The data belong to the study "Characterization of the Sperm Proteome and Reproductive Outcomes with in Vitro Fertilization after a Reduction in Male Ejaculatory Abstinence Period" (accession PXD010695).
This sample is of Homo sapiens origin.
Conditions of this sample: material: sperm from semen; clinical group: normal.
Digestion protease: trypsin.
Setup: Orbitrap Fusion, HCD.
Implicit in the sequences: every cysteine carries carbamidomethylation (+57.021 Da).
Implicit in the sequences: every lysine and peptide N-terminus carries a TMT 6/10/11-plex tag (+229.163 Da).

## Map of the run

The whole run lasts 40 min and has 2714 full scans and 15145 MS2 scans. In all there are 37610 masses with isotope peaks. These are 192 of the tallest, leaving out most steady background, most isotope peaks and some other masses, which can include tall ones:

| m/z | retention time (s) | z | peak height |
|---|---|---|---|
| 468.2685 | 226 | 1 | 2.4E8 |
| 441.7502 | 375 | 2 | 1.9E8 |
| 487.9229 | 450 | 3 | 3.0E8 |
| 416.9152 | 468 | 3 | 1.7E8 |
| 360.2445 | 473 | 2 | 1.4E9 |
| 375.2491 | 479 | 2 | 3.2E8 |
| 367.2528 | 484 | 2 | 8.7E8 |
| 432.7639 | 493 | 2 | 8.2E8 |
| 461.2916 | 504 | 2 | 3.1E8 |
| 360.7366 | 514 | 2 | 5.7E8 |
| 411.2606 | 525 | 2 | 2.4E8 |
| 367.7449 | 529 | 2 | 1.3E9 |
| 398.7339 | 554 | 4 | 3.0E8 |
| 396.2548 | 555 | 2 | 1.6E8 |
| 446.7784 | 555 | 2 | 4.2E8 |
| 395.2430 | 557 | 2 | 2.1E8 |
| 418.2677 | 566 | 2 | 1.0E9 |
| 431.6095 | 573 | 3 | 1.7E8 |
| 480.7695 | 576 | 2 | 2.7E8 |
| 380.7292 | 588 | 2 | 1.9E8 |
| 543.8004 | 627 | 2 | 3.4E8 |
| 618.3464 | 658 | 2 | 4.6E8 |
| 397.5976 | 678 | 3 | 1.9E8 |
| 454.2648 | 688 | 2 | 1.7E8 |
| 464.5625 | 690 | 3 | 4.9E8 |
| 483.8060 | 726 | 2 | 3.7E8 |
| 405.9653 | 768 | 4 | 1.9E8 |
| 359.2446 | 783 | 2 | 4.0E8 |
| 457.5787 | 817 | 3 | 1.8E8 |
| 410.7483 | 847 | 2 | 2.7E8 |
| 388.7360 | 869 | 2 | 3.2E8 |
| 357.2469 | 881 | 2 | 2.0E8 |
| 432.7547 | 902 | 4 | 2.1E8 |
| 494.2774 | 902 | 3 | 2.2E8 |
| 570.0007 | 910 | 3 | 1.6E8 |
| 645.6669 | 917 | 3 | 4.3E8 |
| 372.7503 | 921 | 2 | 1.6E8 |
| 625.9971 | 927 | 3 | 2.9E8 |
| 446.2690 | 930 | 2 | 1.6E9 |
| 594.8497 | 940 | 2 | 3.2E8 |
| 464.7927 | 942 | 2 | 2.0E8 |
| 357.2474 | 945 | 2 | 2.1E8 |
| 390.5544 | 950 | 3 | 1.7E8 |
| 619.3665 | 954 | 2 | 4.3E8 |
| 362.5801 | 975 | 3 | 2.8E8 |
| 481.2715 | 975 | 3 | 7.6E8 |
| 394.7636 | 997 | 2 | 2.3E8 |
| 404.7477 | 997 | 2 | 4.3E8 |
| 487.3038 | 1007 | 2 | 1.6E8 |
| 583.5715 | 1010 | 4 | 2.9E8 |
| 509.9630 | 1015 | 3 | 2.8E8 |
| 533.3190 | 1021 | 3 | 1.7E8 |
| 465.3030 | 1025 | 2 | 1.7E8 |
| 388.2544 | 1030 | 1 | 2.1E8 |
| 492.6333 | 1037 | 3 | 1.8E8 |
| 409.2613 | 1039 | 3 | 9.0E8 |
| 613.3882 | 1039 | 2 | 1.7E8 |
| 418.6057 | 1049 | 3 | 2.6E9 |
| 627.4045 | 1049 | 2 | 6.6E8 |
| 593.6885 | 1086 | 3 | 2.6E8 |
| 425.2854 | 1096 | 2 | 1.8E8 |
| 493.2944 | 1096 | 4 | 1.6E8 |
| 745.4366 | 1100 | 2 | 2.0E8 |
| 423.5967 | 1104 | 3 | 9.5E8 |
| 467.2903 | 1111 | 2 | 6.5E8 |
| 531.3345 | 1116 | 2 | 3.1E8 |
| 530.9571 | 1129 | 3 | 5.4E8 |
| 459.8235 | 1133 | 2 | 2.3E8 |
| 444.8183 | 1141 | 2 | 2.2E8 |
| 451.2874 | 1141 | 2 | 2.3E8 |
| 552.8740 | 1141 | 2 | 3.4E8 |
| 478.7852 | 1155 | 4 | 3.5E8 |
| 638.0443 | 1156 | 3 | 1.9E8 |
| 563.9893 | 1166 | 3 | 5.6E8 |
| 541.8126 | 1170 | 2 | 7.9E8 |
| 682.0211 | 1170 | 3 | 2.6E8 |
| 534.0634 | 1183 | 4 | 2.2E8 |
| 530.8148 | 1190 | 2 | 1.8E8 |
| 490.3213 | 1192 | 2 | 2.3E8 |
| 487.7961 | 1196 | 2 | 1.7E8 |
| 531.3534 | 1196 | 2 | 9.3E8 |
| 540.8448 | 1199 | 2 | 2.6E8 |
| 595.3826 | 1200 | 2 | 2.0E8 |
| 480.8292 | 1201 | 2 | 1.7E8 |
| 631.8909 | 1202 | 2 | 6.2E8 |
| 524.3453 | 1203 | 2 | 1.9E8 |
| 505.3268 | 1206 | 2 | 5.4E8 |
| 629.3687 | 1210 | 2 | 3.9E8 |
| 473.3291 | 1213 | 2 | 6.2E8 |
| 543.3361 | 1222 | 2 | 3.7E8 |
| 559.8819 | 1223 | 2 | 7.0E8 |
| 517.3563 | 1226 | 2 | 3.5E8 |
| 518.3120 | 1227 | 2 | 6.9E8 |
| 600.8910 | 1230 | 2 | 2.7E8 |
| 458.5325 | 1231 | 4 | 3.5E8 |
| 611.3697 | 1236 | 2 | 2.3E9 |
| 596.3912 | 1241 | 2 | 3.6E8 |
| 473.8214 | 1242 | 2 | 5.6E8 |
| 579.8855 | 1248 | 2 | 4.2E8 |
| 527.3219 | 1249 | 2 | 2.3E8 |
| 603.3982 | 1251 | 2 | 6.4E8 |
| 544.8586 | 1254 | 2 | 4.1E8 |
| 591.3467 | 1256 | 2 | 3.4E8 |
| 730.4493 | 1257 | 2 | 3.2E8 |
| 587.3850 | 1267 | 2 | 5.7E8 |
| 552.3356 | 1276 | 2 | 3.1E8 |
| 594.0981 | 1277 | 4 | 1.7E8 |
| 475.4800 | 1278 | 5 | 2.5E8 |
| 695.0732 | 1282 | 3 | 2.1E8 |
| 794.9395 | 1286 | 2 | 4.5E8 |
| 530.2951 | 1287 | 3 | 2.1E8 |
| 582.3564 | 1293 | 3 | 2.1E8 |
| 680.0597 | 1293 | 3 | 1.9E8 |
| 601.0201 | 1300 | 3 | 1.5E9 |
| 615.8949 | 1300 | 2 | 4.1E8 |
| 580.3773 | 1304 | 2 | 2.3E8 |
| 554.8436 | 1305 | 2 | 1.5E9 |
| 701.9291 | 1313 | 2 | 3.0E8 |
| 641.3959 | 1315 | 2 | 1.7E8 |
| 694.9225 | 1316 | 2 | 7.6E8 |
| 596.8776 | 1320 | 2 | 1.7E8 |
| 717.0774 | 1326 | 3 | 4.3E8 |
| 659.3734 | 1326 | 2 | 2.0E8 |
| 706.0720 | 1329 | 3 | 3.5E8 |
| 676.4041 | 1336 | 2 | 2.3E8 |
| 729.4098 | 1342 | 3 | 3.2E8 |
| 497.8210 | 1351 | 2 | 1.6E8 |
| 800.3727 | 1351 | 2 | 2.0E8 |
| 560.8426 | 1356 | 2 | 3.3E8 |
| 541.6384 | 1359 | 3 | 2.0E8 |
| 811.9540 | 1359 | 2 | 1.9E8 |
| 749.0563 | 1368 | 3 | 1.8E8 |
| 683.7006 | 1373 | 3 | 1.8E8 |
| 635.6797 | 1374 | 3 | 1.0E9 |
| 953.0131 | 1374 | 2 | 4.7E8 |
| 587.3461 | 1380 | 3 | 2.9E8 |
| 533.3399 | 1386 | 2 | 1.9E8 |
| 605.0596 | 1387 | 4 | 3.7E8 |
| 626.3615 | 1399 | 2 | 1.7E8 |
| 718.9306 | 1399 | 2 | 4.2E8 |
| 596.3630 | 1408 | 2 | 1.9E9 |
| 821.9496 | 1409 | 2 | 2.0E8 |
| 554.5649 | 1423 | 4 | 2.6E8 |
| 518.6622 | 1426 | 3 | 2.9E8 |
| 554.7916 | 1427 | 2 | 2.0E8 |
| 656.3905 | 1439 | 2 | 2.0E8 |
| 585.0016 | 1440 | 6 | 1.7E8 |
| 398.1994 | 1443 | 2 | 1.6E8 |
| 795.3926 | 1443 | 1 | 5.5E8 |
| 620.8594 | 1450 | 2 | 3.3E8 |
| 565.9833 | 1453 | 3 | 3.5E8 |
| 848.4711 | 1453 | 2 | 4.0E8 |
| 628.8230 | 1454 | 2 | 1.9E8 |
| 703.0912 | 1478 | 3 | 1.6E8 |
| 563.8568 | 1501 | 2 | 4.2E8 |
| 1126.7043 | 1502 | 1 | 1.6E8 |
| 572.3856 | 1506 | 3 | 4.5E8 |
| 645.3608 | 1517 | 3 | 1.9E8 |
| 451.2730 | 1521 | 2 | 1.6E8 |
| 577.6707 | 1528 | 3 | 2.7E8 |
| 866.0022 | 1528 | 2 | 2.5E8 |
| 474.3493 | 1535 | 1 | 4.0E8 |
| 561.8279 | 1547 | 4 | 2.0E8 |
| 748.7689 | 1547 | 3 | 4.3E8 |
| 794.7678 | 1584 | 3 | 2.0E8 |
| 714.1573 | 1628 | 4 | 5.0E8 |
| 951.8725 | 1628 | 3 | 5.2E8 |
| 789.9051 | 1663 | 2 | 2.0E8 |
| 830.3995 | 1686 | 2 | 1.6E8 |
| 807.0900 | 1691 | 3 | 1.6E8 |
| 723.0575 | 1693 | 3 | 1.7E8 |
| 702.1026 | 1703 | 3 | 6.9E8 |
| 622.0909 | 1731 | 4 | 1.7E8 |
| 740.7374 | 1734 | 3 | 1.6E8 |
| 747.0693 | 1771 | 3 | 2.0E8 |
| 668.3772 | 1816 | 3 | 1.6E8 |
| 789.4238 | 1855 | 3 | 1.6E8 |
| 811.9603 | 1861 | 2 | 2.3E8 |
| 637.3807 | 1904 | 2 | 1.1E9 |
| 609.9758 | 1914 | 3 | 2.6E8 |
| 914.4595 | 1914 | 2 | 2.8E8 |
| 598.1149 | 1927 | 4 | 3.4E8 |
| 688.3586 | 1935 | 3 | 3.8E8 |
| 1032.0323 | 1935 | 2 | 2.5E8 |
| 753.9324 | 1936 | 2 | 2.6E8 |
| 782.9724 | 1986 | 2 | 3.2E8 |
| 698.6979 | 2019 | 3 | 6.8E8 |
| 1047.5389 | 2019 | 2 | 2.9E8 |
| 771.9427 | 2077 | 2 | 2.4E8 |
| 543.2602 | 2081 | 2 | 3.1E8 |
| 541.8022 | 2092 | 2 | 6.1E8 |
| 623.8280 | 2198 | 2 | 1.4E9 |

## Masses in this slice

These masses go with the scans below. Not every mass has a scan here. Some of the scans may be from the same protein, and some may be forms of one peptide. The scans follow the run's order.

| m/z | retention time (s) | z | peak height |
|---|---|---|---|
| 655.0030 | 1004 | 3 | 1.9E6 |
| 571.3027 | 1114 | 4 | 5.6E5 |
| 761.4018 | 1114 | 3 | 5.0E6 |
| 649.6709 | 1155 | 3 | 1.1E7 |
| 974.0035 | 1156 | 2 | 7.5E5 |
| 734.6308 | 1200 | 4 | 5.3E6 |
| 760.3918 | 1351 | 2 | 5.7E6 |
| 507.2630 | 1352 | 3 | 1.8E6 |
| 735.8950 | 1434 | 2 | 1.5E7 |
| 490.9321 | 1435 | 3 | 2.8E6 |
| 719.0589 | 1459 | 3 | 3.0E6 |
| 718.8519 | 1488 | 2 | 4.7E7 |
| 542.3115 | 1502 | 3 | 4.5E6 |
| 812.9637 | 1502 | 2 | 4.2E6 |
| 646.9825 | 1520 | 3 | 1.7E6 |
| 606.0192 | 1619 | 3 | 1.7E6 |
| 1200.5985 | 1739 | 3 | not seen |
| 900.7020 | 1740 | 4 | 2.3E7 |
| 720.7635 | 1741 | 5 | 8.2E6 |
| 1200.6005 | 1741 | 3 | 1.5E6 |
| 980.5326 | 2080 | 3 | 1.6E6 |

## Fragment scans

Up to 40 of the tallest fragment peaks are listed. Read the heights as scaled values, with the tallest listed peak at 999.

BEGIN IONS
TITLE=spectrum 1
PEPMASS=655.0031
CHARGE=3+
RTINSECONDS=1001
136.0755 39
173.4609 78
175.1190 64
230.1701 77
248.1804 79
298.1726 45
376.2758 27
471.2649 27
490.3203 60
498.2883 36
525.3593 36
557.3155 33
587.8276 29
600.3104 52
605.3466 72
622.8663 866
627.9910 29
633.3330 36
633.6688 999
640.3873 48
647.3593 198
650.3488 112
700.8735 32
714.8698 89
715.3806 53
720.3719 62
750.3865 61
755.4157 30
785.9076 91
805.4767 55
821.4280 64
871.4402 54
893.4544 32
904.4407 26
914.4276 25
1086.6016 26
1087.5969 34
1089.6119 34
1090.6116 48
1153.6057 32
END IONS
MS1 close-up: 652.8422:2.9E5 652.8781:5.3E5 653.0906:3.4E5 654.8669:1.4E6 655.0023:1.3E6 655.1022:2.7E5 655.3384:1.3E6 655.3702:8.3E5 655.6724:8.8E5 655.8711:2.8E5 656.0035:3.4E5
Top hit: ERPPLYQADEAAAM[Oxidation]R (99%)
Explained peaks: immonium Y = 136.08 | y1 = 175.12 | tag ion = 230.17 | b3-NH3²⁺ = 298.17 | y5-CH4SO = 471.26 | b2-NH3 = 498.29 | b7²⁺ = 557.32 | y6-CH4SO = 600.31 | p-CH4SO³⁺ = 633.67 | b9²⁺ = 650.35 | b10²⁺ = 714.87 | b11²⁺ = 750.39 | b12²⁺ = 785.91 | b5-NH3 = 805.48 | b13²⁺ = 821.43 | y9-CH4SO = 914.43

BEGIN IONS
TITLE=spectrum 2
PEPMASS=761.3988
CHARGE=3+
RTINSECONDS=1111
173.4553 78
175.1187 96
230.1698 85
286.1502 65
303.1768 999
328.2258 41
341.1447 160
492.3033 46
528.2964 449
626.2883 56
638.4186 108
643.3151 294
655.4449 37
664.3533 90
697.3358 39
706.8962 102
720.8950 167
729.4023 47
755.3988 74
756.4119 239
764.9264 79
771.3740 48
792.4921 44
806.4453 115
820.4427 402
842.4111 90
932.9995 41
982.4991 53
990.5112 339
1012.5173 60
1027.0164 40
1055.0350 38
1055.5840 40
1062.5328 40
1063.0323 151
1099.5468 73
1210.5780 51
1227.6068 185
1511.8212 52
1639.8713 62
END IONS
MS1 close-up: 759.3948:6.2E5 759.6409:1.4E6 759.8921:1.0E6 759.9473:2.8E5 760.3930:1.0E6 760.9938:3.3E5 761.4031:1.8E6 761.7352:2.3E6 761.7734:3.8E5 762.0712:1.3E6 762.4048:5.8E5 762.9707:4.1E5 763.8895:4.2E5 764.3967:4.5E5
Top hit: GLVRPGMDQSGLAQPGADQR (99%)
Explained peaks: y1 = 175.12 | tag ion = 230.17 | y2-NH3 = 286.15 | y2 = 303.18 | b4²⁺ = 328.23 | int(PGAD) = 341.14 | b8²⁺ = 528.30 | y6-NH3 = 626.29 | b4-NH3 = 638.42 | y6 = 643.32 | b4 = 655.44 | b11²⁺ = 664.35 | b12²⁺ = 720.90 | p-H2O³⁺ = 755.40 | b13²⁺ = 756.41 | y7 = 771.37 | b6-NH3 = 792.49 | b14²⁺ = 820.44 | y8 = 842.41 | b17²⁺ = 933.00 | b18²⁺ = 990.51 | y10 = 1012.52 | b8 = 1055.58 | y11 = 1099.55 | y12-NH3 = 1210.58 | y12 = 1227.61 | b13 = 1511.82 | b14 = 1639.87

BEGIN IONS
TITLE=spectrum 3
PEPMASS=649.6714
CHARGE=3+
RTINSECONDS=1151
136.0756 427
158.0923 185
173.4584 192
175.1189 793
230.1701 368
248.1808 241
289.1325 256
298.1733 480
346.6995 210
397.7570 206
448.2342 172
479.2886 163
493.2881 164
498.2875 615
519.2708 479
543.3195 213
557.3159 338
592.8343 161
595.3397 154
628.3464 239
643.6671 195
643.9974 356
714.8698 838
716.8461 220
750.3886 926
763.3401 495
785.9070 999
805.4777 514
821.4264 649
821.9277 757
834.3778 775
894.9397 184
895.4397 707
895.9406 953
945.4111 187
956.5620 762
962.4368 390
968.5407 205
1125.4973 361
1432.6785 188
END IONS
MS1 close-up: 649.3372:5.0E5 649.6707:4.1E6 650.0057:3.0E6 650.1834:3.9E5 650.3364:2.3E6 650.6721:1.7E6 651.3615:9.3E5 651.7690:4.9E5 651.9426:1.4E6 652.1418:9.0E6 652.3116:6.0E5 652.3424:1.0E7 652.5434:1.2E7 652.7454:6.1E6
Compared with scan 1, this peptide measures about 16.00 Da lighter. The peaks in common include that scan's b7²⁺, b10²⁺, b11²⁺, b12²⁺, b13²⁺ and y1.
Top hit: ERPPLYQADEAAAMR (99%)
Explained peaks: immonium Y = 136.08 | y1-NH3 = 158.09 | y1 = 175.12 | tag ion = 230.17 | y2-NH3 = 289.13 | b3-NH3²⁺ = 298.17 | b4-NH3²⁺ = 346.70 | y4 = 448.23 | b6²⁺ = 493.29 | b2-NH3 = 498.29 | y5 = 519.27 | b7²⁺ = 557.32 | b8²⁺ = 592.83 | b3-NH3 = 595.34 | p-H2O³⁺ = 643.67 | p-NH3³⁺ = 644.00 | b10²⁺ = 714.87 | y13²⁺ = 716.85 | b11²⁺ = 750.39 | y7 = 763.34 | b12²⁺ = 785.91 | b5-NH3 = 805.48 | b13²⁺ = 821.43 | b13²⁺ iso1 = 821.93 | y8 = 834.38 | y9-NH3 = 945.41 | y9 = 962.44 | b6-NH3 = 968.54 | y10 = 1125.50 | y13 = 1432.68

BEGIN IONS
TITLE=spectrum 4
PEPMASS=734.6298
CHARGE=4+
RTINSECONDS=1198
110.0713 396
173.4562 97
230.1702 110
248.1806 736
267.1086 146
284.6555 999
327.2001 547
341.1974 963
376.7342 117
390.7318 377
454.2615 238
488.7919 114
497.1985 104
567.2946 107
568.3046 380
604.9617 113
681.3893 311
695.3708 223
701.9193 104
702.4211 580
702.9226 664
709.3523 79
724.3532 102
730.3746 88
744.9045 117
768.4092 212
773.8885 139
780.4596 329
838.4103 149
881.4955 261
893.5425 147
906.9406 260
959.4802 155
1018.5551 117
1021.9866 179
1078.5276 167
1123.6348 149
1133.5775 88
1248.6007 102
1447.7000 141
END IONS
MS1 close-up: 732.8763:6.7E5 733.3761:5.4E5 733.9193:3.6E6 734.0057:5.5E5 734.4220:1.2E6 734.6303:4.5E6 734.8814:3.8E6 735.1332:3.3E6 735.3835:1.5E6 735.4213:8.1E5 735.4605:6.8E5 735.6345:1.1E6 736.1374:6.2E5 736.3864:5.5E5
Top hit: unassigned

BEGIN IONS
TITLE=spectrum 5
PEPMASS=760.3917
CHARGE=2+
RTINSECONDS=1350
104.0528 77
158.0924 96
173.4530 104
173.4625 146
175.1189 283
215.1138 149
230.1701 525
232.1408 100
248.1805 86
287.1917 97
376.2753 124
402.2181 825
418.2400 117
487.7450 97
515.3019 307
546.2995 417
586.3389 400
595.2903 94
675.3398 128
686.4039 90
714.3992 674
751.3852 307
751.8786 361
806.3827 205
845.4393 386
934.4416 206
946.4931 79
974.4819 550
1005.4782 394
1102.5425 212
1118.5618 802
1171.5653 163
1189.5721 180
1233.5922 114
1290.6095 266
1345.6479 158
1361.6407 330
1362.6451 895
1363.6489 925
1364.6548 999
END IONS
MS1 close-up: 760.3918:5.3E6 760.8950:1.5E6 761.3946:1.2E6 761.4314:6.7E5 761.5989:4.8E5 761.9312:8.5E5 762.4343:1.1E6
Top hit: GDLAQMEQSVGR (99%)
Explained peaks: immonium M = 104.05 | y1-NH3 = 158.09 | y1 = 175.12 | y2-NH3 = 215.11 | tag ion = 230.17 | y2 = 232.14 | b1 = 287.19 | b2 = 402.22 | y4 = 418.24 | b3 = 515.30 | y5 = 546.30 | b4 = 586.34 | y6 = 675.34 | a5 = 686.40 | b5 = 714.40 | p-H2O²⁺ = 751.39 | p-NH3²⁺ = 751.88 | y7 = 806.38 | b6 = 845.44 | y8 = 934.44 | a7 = 946.49 | b7 = 974.48 | y9 = 1005.48 | b8 = 1102.54 | y10 = 1118.56 | b9-H2O = 1171.57 | b9 = 1189.57 | y11 = 1233.59

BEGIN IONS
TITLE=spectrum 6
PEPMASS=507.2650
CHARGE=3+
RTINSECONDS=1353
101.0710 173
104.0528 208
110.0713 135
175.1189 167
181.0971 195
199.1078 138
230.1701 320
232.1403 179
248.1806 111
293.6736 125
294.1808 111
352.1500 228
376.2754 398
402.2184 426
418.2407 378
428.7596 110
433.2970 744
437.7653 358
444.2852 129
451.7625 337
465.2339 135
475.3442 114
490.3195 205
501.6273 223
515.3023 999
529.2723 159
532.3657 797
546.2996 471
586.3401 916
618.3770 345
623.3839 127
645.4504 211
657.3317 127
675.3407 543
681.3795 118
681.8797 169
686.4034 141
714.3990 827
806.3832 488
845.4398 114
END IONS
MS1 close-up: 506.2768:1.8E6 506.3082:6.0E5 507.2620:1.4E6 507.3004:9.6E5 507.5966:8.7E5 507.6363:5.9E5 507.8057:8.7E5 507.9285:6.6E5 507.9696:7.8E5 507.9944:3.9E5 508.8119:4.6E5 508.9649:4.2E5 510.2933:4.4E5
The same neutral mass as scan 5, in a different charge state and at about the same time. Recurring here: scan 5's b5, b6, y1, y2, y4, y5, y6 and y7.
Top hit: GDLAQMEQSVGR (99%)
Explained peaks: immonium Q = 101.07 | immonium M = 104.05 | y1 = 175.12 | tag ion = 230.17 | y2 = 232.14 | b2 = 402.22 | y4 = 418.24 | b3 = 515.30 | y5-NH3 = 529.27 | y5 = 546.30 | b4 = 586.34 | y6-H2O = 657.33 | y6 = 675.34 | a5 = 686.40 | b5 = 714.40 | y7 = 806.38 | b6 = 845.44

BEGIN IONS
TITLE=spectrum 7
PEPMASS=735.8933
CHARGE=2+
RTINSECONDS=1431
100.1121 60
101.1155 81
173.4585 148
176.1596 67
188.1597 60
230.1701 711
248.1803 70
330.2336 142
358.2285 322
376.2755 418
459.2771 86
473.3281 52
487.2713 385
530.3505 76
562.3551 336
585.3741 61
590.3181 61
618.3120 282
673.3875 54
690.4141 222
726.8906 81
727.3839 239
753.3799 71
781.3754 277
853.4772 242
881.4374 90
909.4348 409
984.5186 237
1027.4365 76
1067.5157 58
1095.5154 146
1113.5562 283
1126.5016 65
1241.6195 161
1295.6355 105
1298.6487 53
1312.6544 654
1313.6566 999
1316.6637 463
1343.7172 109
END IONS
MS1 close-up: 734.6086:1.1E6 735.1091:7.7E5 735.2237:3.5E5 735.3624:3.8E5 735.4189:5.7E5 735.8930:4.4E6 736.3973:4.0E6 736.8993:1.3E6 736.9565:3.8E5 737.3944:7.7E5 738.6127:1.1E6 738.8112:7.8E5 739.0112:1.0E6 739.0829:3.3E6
Top hit: QEMYQWK (99%)
Explained peaks: tag ion = 230.17 | a1 = 330.23 | b1 = 358.23 | y1 = 376.28 | a2 = 459.28 | b2 = 487.27 | y2 = 562.36 | a3 = 590.32 | b3 = 618.31 | y3-NH3 = 673.39 | y3 = 690.41 | p-H2O²⁺ = 726.89 | p-NH3²⁺ = 727.38 | a4 = 753.38 | b4 = 781.38 | y4 = 853.48 | a5 = 881.44 | b5 = 909.43 | y5 = 984.52 | a6 = 1067.52 | b6 = 1095.52 | y6 = 1113.56

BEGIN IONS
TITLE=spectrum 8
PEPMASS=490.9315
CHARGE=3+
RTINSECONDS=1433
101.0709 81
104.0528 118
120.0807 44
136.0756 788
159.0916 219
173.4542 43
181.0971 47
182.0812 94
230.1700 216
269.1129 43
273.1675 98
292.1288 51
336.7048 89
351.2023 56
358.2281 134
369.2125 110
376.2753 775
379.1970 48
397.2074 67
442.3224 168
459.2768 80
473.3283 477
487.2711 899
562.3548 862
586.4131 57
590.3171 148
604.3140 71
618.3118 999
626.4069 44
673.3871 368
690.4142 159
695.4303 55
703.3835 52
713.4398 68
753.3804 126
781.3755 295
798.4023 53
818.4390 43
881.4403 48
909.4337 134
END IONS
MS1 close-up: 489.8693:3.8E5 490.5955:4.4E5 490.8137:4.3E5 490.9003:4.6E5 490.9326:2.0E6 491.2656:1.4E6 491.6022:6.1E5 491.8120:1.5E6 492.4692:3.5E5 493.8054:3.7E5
The same neutral mass as scan 7, at another charge and at about the same time. The peaks in common include that scan's b1, b2, b3, b4, b5, y1, y2 and y3.
Top hit: QEMYQWK (99%)
Explained peaks: immonium Q = 101.07 | immonium M = 104.05 | immonium Y = 136.08 | immonium W = 159.09 | tag ion = 230.17 | y2-NH3²⁺ = 273.17 | int(YQ) = 292.13 | b1 = 358.23 | y1 = 376.28 | a2 = 459.28 | b2 = 487.27 | y2 = 562.35 | a3 = 590.32 | b3 = 618.31 | y3-NH3 = 673.39 | y3 = 690.41 | a4 = 753.38 | b4 = 781.38 | a5 = 881.44 | b5 = 909.43

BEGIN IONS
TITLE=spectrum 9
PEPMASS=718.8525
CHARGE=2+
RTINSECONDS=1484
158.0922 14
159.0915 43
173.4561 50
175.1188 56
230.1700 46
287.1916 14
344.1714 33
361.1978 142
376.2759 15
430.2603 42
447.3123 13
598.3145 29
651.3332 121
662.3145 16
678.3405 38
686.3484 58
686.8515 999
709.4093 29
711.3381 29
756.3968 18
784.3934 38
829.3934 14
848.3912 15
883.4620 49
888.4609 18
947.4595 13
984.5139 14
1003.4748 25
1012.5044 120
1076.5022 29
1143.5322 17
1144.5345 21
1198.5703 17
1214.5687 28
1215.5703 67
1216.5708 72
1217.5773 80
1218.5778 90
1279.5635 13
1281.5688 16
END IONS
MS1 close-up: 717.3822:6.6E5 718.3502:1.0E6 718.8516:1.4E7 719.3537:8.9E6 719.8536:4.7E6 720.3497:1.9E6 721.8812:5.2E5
Top hit: GM[Oxidation]NNWVEWR (99%)
Explained peaks: y1-NH3 = 158.09 | immonium W = 159.09 | y1 = 175.12 | tag ion = 230.17 | b1 = 287.19 | y2-NH3 = 344.17 | y2 = 361.20 | b4-CH4SO = 598.31 | b4 = 662.31 | p-CH4SO²⁺ = 686.85 | b5-CH4SO = 784.39 | b5 = 848.39 | b6-CH4SO = 883.46 | b6 = 947.46 | y7 = 1003.47 | b7-CH4SO = 1012.50 | b7 = 1076.50

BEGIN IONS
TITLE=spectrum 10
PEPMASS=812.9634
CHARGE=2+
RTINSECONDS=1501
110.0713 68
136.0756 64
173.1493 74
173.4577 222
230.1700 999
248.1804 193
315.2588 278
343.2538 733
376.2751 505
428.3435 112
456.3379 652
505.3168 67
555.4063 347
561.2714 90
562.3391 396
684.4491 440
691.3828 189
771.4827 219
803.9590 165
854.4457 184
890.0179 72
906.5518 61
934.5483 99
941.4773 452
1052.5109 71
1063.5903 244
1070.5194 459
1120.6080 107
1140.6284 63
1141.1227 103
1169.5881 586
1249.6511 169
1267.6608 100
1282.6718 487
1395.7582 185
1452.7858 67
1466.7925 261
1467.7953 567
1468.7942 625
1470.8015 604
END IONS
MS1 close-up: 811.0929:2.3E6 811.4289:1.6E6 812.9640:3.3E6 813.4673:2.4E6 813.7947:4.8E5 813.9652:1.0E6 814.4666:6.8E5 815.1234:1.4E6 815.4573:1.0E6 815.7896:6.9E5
Top hit: LIVESYEGEK (99%)
Explained peaks: immonium Y = 136.08 | tag ion = 230.17 | a1 = 315.26 | b1 = 343.25 | y1 = 376.28 | a2 = 428.34 | b2 = 456.34 | y2 = 505.32 | b3 = 555.41 | y3 = 562.34 | b4 = 684.45 | y4 = 691.38 | b5 = 771.48 | p-H2O²⁺ = 803.96 | y5 = 854.45 | a6 = 906.55 | b6 = 934.55 | y6 = 941.48 | y7-H2O = 1052.51 | b7 = 1063.59 | y7 = 1070.52 | b8 = 1120.61 | y8 = 1169.59 | b9 = 1249.65 | y9 = 1282.67

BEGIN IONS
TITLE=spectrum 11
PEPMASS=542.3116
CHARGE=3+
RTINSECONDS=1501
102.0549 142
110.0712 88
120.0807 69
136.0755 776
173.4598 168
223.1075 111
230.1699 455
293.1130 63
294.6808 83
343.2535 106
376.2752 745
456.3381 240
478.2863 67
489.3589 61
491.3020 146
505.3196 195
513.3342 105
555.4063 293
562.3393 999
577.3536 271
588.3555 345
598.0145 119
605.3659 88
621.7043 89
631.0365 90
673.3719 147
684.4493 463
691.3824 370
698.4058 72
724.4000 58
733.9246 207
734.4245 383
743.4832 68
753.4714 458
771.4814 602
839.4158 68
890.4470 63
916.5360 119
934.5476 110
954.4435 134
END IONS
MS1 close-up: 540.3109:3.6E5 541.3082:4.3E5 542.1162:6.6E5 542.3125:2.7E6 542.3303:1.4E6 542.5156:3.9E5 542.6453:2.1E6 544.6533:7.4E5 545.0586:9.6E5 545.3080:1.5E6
The same neutral mass as scan 10, in a different charge state and at about the same time. Shared peaks include scan 10's b3, b4, b5, b6, y1, y2, y3 and y4.
Top hit: LIVESYEGEK (99%)
Explained peaks: immonium E = 102.05 | immonium Y = 136.08 | tag ion = 230.17 | int(YE) = 293.11 | b1 = 343.25 | y1 = 376.28 | b2 = 456.34 | y2 = 505.32 | b3 = 555.41 | y3 = 562.34 | y4-H2O = 673.37 | b4 = 684.45 | y4 = 691.38 | a5 = 743.48 | b5-H2O = 753.47 | b5 = 771.48 | b6-H2O = 916.54 | b6 = 934.55

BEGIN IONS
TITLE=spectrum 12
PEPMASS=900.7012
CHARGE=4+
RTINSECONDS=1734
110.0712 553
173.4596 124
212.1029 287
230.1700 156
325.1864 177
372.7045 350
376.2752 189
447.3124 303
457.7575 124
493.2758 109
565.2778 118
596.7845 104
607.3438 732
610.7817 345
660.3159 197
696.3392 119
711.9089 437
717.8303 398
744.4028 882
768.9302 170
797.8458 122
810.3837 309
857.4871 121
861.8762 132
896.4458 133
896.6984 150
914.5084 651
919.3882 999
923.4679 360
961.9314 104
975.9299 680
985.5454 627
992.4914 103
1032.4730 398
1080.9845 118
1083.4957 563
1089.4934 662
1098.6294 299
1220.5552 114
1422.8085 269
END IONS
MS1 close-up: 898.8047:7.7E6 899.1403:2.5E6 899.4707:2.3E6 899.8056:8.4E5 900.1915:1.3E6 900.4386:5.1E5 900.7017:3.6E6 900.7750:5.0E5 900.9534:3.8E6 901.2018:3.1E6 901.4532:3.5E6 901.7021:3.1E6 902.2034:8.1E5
Top hit: SYSENLCHVDCQDLLNPNLLAGIHCAK (99%)
Explained peaks: immonium H = 110.07 | int(NP) = 212.10 | tag ion = 230.17 | int(LNP) = 325.19 | y4²⁺ = 372.70 | y1 = 376.28 | y2 = 447.31 | y6²⁺ = 457.76 | y7²⁺ = 493.28 | y3 = 607.34 | b8²⁺ = 610.78 | b9²⁺ = 660.32 | b4 = 696.34 | y11²⁺ = 711.91 | b10²⁺ = 717.83 | y4 = 744.40 | y12²⁺ = 768.93 | b11²⁺ = 797.85 | b5 = 810.38 | y5 = 857.49 | b12²⁺ = 861.88 | p-NH3⁴⁺ = 896.45 | p-NH3⁴⁺ iso1 = 896.70 | y6 = 914.51 | b13²⁺ = 919.39 | b6 = 923.47 | b14²⁺ = 975.93 | y7 = 985.55 | b15²⁺ = 1032.47 | b16-NH3²⁺ = 1080.98 | b7 = 1083.50 | b16²⁺ = 1089.49 | y8 = 1098.63 | b8 = 1220.56 | y11 = 1422.81

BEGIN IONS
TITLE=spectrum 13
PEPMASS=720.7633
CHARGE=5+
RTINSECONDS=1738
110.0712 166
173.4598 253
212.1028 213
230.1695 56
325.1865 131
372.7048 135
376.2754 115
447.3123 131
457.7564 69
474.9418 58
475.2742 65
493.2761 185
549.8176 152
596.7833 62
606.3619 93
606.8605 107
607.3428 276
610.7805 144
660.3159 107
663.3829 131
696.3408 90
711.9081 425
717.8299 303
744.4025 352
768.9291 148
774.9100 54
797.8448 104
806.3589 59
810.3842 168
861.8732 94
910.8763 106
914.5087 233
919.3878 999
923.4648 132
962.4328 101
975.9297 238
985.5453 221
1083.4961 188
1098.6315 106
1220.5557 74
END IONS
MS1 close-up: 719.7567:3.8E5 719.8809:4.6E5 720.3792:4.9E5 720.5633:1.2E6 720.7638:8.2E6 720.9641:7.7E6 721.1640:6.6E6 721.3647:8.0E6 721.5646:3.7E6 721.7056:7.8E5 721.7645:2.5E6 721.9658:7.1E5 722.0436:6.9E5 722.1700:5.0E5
Same neutral mass as scan 12, at another charge and at about the same time. Shared peaks include scan 12's y4²⁺, y6, y6²⁺, y7, y7²⁺, y8, y11²⁺ and y12²⁺.
Top hit: SYSENLCHVDCQDLLNPNLLAGIHCAK (99%)
Explained peaks: immonium H = 110.07 | int(NP) = 212.10 | tag ion = 230.17 | int(LNP) = 325.19 | y4²⁺ = 372.70 | y1 = 376.28 | y2 = 447.31 | y6²⁺ = 457.76 | y11³⁺ = 474.94 | y11³⁺ iso1 = 475.27 | y7²⁺ = 493.28 | y8²⁺ = 549.82 | y9²⁺ = 606.36 | y9²⁺ iso1 = 606.86 | y3 = 607.34 | b8²⁺ = 610.78 | b9²⁺ = 660.32 | y10²⁺ = 663.38 | b4 = 696.34 | y11²⁺ = 711.91 | b10²⁺ = 717.83 | y4 = 744.40 | y12²⁺ = 768.93 | b11²⁺ = 797.84 | b5 = 810.38 | b12²⁺ = 861.87 | b13-NH3²⁺ = 910.88 | y6 = 914.51 | b13²⁺ = 919.39 | b6 = 923.46 | b14²⁺ = 975.93 | y7 = 985.55 | b7 = 1083.50 | y8 = 1098.63 | b8 = 1220.56

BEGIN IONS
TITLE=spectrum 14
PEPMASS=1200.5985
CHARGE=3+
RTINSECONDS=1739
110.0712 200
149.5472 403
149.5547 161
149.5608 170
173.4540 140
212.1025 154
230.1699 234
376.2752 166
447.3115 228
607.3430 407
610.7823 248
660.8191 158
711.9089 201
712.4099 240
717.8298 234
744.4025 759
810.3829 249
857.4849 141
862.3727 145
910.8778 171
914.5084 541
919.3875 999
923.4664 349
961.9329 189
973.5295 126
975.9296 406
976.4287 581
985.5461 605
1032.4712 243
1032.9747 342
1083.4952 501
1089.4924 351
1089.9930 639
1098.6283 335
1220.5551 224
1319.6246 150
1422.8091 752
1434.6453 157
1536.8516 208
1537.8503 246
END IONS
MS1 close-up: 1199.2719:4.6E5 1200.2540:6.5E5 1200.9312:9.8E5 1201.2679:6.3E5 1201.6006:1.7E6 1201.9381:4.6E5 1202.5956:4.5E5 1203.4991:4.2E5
The same neutral mass as scan 12, in a different charge state and at about the same time. Shared peaks include that scan's y3, y4, y5, y6, y7, y8, y11 and y11²⁺.
Top hit: SYSENLCHVDCQDLLNPNLLAGIHCAK (99%)
Explained peaks: immonium H = 110.07 | int(NP) = 212.10 | tag ion = 230.17 | y1 = 376.28 | y2 = 447.31 | y3 = 607.34 | b8²⁺ = 610.78 | y11²⁺ = 711.91 | y11²⁺ iso1 = 712.41 | b10²⁺ = 717.83 | y4 = 744.40 | b5 = 810.38 | y5 = 857.48 | b13-NH3²⁺ = 910.88 | y6 = 914.51 | b13²⁺ = 919.39 | b6 = 923.47 | b14²⁺ = 975.93 | b14²⁺ iso1 = 976.43 | y7 = 985.55 | b15²⁺ = 1032.47 | b15²⁺ iso1 = 1032.97 | b7 = 1083.50 | b16²⁺ = 1089.49 | b16²⁺ iso1 = 1089.99 | y8 = 1098.63 | b8 = 1220.56 | b9 = 1319.62 | y11 = 1422.81 | b10 = 1434.65 | y12 = 1536.85 | y12 iso1 = 1537.85

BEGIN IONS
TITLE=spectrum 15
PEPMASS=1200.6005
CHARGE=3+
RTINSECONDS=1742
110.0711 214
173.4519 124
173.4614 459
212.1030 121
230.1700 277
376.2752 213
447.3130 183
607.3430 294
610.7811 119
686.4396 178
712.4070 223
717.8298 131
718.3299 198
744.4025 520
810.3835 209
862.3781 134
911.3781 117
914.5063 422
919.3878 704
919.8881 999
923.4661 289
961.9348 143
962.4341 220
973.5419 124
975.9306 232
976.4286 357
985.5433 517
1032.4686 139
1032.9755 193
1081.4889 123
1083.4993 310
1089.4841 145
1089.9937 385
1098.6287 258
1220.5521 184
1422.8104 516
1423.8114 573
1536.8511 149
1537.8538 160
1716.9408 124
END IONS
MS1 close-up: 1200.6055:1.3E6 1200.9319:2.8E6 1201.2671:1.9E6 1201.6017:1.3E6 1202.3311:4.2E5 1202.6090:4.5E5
The same neutral mass as scan 13, at another charge and at about the same time. Shared peaks include scan 13's b14²⁺, y1, y2, y3, y4, y6, y7 and y8.
Top hit: SYSENLCHVDCQDLLNPNLLAGIHCAK (99%)
Explained peaks: immonium H = 110.07 | int(NP) = 212.10 | tag ion = 230.17 | y1 = 376.28 | y2 = 447.31 | y3 = 607.34 | b8²⁺ = 610.78 | b10²⁺ = 717.83 | b10²⁺ iso1 = 718.33 | y4 = 744.40 | b5 = 810.38 | y6 = 914.51 | b13²⁺ = 919.39 | b13²⁺ iso1 = 919.89 | b6 = 923.47 | b14²⁺ = 975.93 | b14²⁺ iso1 = 976.43 | y7 = 985.54 | b15²⁺ = 1032.47 | b15²⁺ iso1 = 1032.98 | b7 = 1083.50 | b16²⁺ = 1089.48 | y8 = 1098.63 | b8 = 1220.55 | y11 = 1422.81 | y11 iso1 = 1423.81 | y12 = 1536.85 | y12 iso1 = 1537.85

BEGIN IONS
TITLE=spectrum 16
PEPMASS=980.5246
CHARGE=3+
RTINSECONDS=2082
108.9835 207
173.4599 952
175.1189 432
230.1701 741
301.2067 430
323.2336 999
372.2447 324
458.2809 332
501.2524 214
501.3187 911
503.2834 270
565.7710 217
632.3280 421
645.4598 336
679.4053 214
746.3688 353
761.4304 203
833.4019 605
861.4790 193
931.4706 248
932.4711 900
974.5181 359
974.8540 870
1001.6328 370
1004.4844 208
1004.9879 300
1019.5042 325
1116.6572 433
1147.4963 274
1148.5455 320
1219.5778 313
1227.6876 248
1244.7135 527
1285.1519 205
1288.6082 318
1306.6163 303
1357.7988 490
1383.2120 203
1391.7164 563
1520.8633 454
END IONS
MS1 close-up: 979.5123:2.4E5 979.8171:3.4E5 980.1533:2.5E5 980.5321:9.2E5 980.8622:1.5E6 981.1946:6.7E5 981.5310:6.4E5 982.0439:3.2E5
Top hit: AAMENSVSEASLYLQDQLDKLR (99%)
Explained peaks: y1 = 175.12 | tag ion = 230.17 | b1 = 301.21 | y3²⁺ = 323.23 | b2 = 372.24 | y6²⁺ = 501.32 | b3 = 503.28 | b4 = 632.33 | y3 = 645.46 | y9²⁺ = 679.41 | b5 = 746.37 | b6 = 833.40 | b7 = 932.47 | p-H2O³⁺ = 974.52 | p-NH3³⁺ = 974.85 | y6 = 1001.63 | b8 = 1019.50 | y7 = 1116.66 | b9 = 1148.55 | b10 = 1219.58 | y8-NH3 = 1227.69 | y8 = 1244.71 | b11-H2O = 1288.61 | b11 = 1306.62 | y9 = 1357.80 | b21²⁺ = 1383.21 | y10 = 1520.86

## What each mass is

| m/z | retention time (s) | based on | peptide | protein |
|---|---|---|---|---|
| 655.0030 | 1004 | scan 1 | ERPPLYQADEAAAM[Oxidation]R | QRICH2 |
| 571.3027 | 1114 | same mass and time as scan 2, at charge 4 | GLVRPGMDQSGLAQPGADQR | QRICH2 |
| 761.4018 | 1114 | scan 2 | GLVRPGMDQSGLAQPGADQR | QRICH2 |
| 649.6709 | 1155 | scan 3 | ERPPLYQADEAAAMR | QRICH2 |
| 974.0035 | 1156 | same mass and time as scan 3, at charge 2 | ERPPLYQADEAAAMR | QRICH2 |
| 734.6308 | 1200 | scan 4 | unassigned | - |
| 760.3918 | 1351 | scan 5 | GDLAQMEQSVGR | QRICH2 |
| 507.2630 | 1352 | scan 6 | GDLAQMEQSVGR | QRICH2 |
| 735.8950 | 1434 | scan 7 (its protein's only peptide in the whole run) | QEMYQWK | ALOX15B (rests on one peptide) |
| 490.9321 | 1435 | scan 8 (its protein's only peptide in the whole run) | QEMYQWK | ALOX15B (rests on one peptide) |
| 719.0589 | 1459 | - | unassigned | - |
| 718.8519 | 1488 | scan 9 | GM[Oxidation]NNWVEWR | LYZL6 |
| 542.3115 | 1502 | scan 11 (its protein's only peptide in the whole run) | LIVESYEGEK | RSPH10B2 (or a close relative) (rests on one peptide) |
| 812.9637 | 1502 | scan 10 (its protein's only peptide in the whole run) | LIVESYEGEK | RSPH10B2 (or a close relative) (rests on one peptide) |
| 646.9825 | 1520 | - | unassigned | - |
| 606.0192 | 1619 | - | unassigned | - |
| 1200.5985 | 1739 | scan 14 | SYSENLCHVDCQDLLNPNLLAGIHCAK | LYZL6 |
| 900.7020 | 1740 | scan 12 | SYSENLCHVDCQDLLNPNLLAGIHCAK | LYZL6 |
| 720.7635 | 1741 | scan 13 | SYSENLCHVDCQDLLNPNLLAGIHCAK | LYZL6 |
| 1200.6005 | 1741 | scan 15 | SYSENLCHVDCQDLLNPNLLAGIHCAK | LYZL6 |
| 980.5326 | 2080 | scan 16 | AAMENSVSEASLYLQDQLDKLR | QRICH2 |

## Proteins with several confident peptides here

- Scans 1, 2, 3, 5, 6 and 16: 4 peptides of Glutamine-rich protein 2 (QRICH2, Q9H0J4). These scans cover residues 433-452, 1155-1176, 1402-1416 and 1483-1494 of its 1663 residues.
- Scans 9, 12, 13, 14 and 15: 2 peptides of Lysozyme-like protein 6 (LYZL6, O75951). These scans cover residues 88-114 and 122-130 of its 148 residues.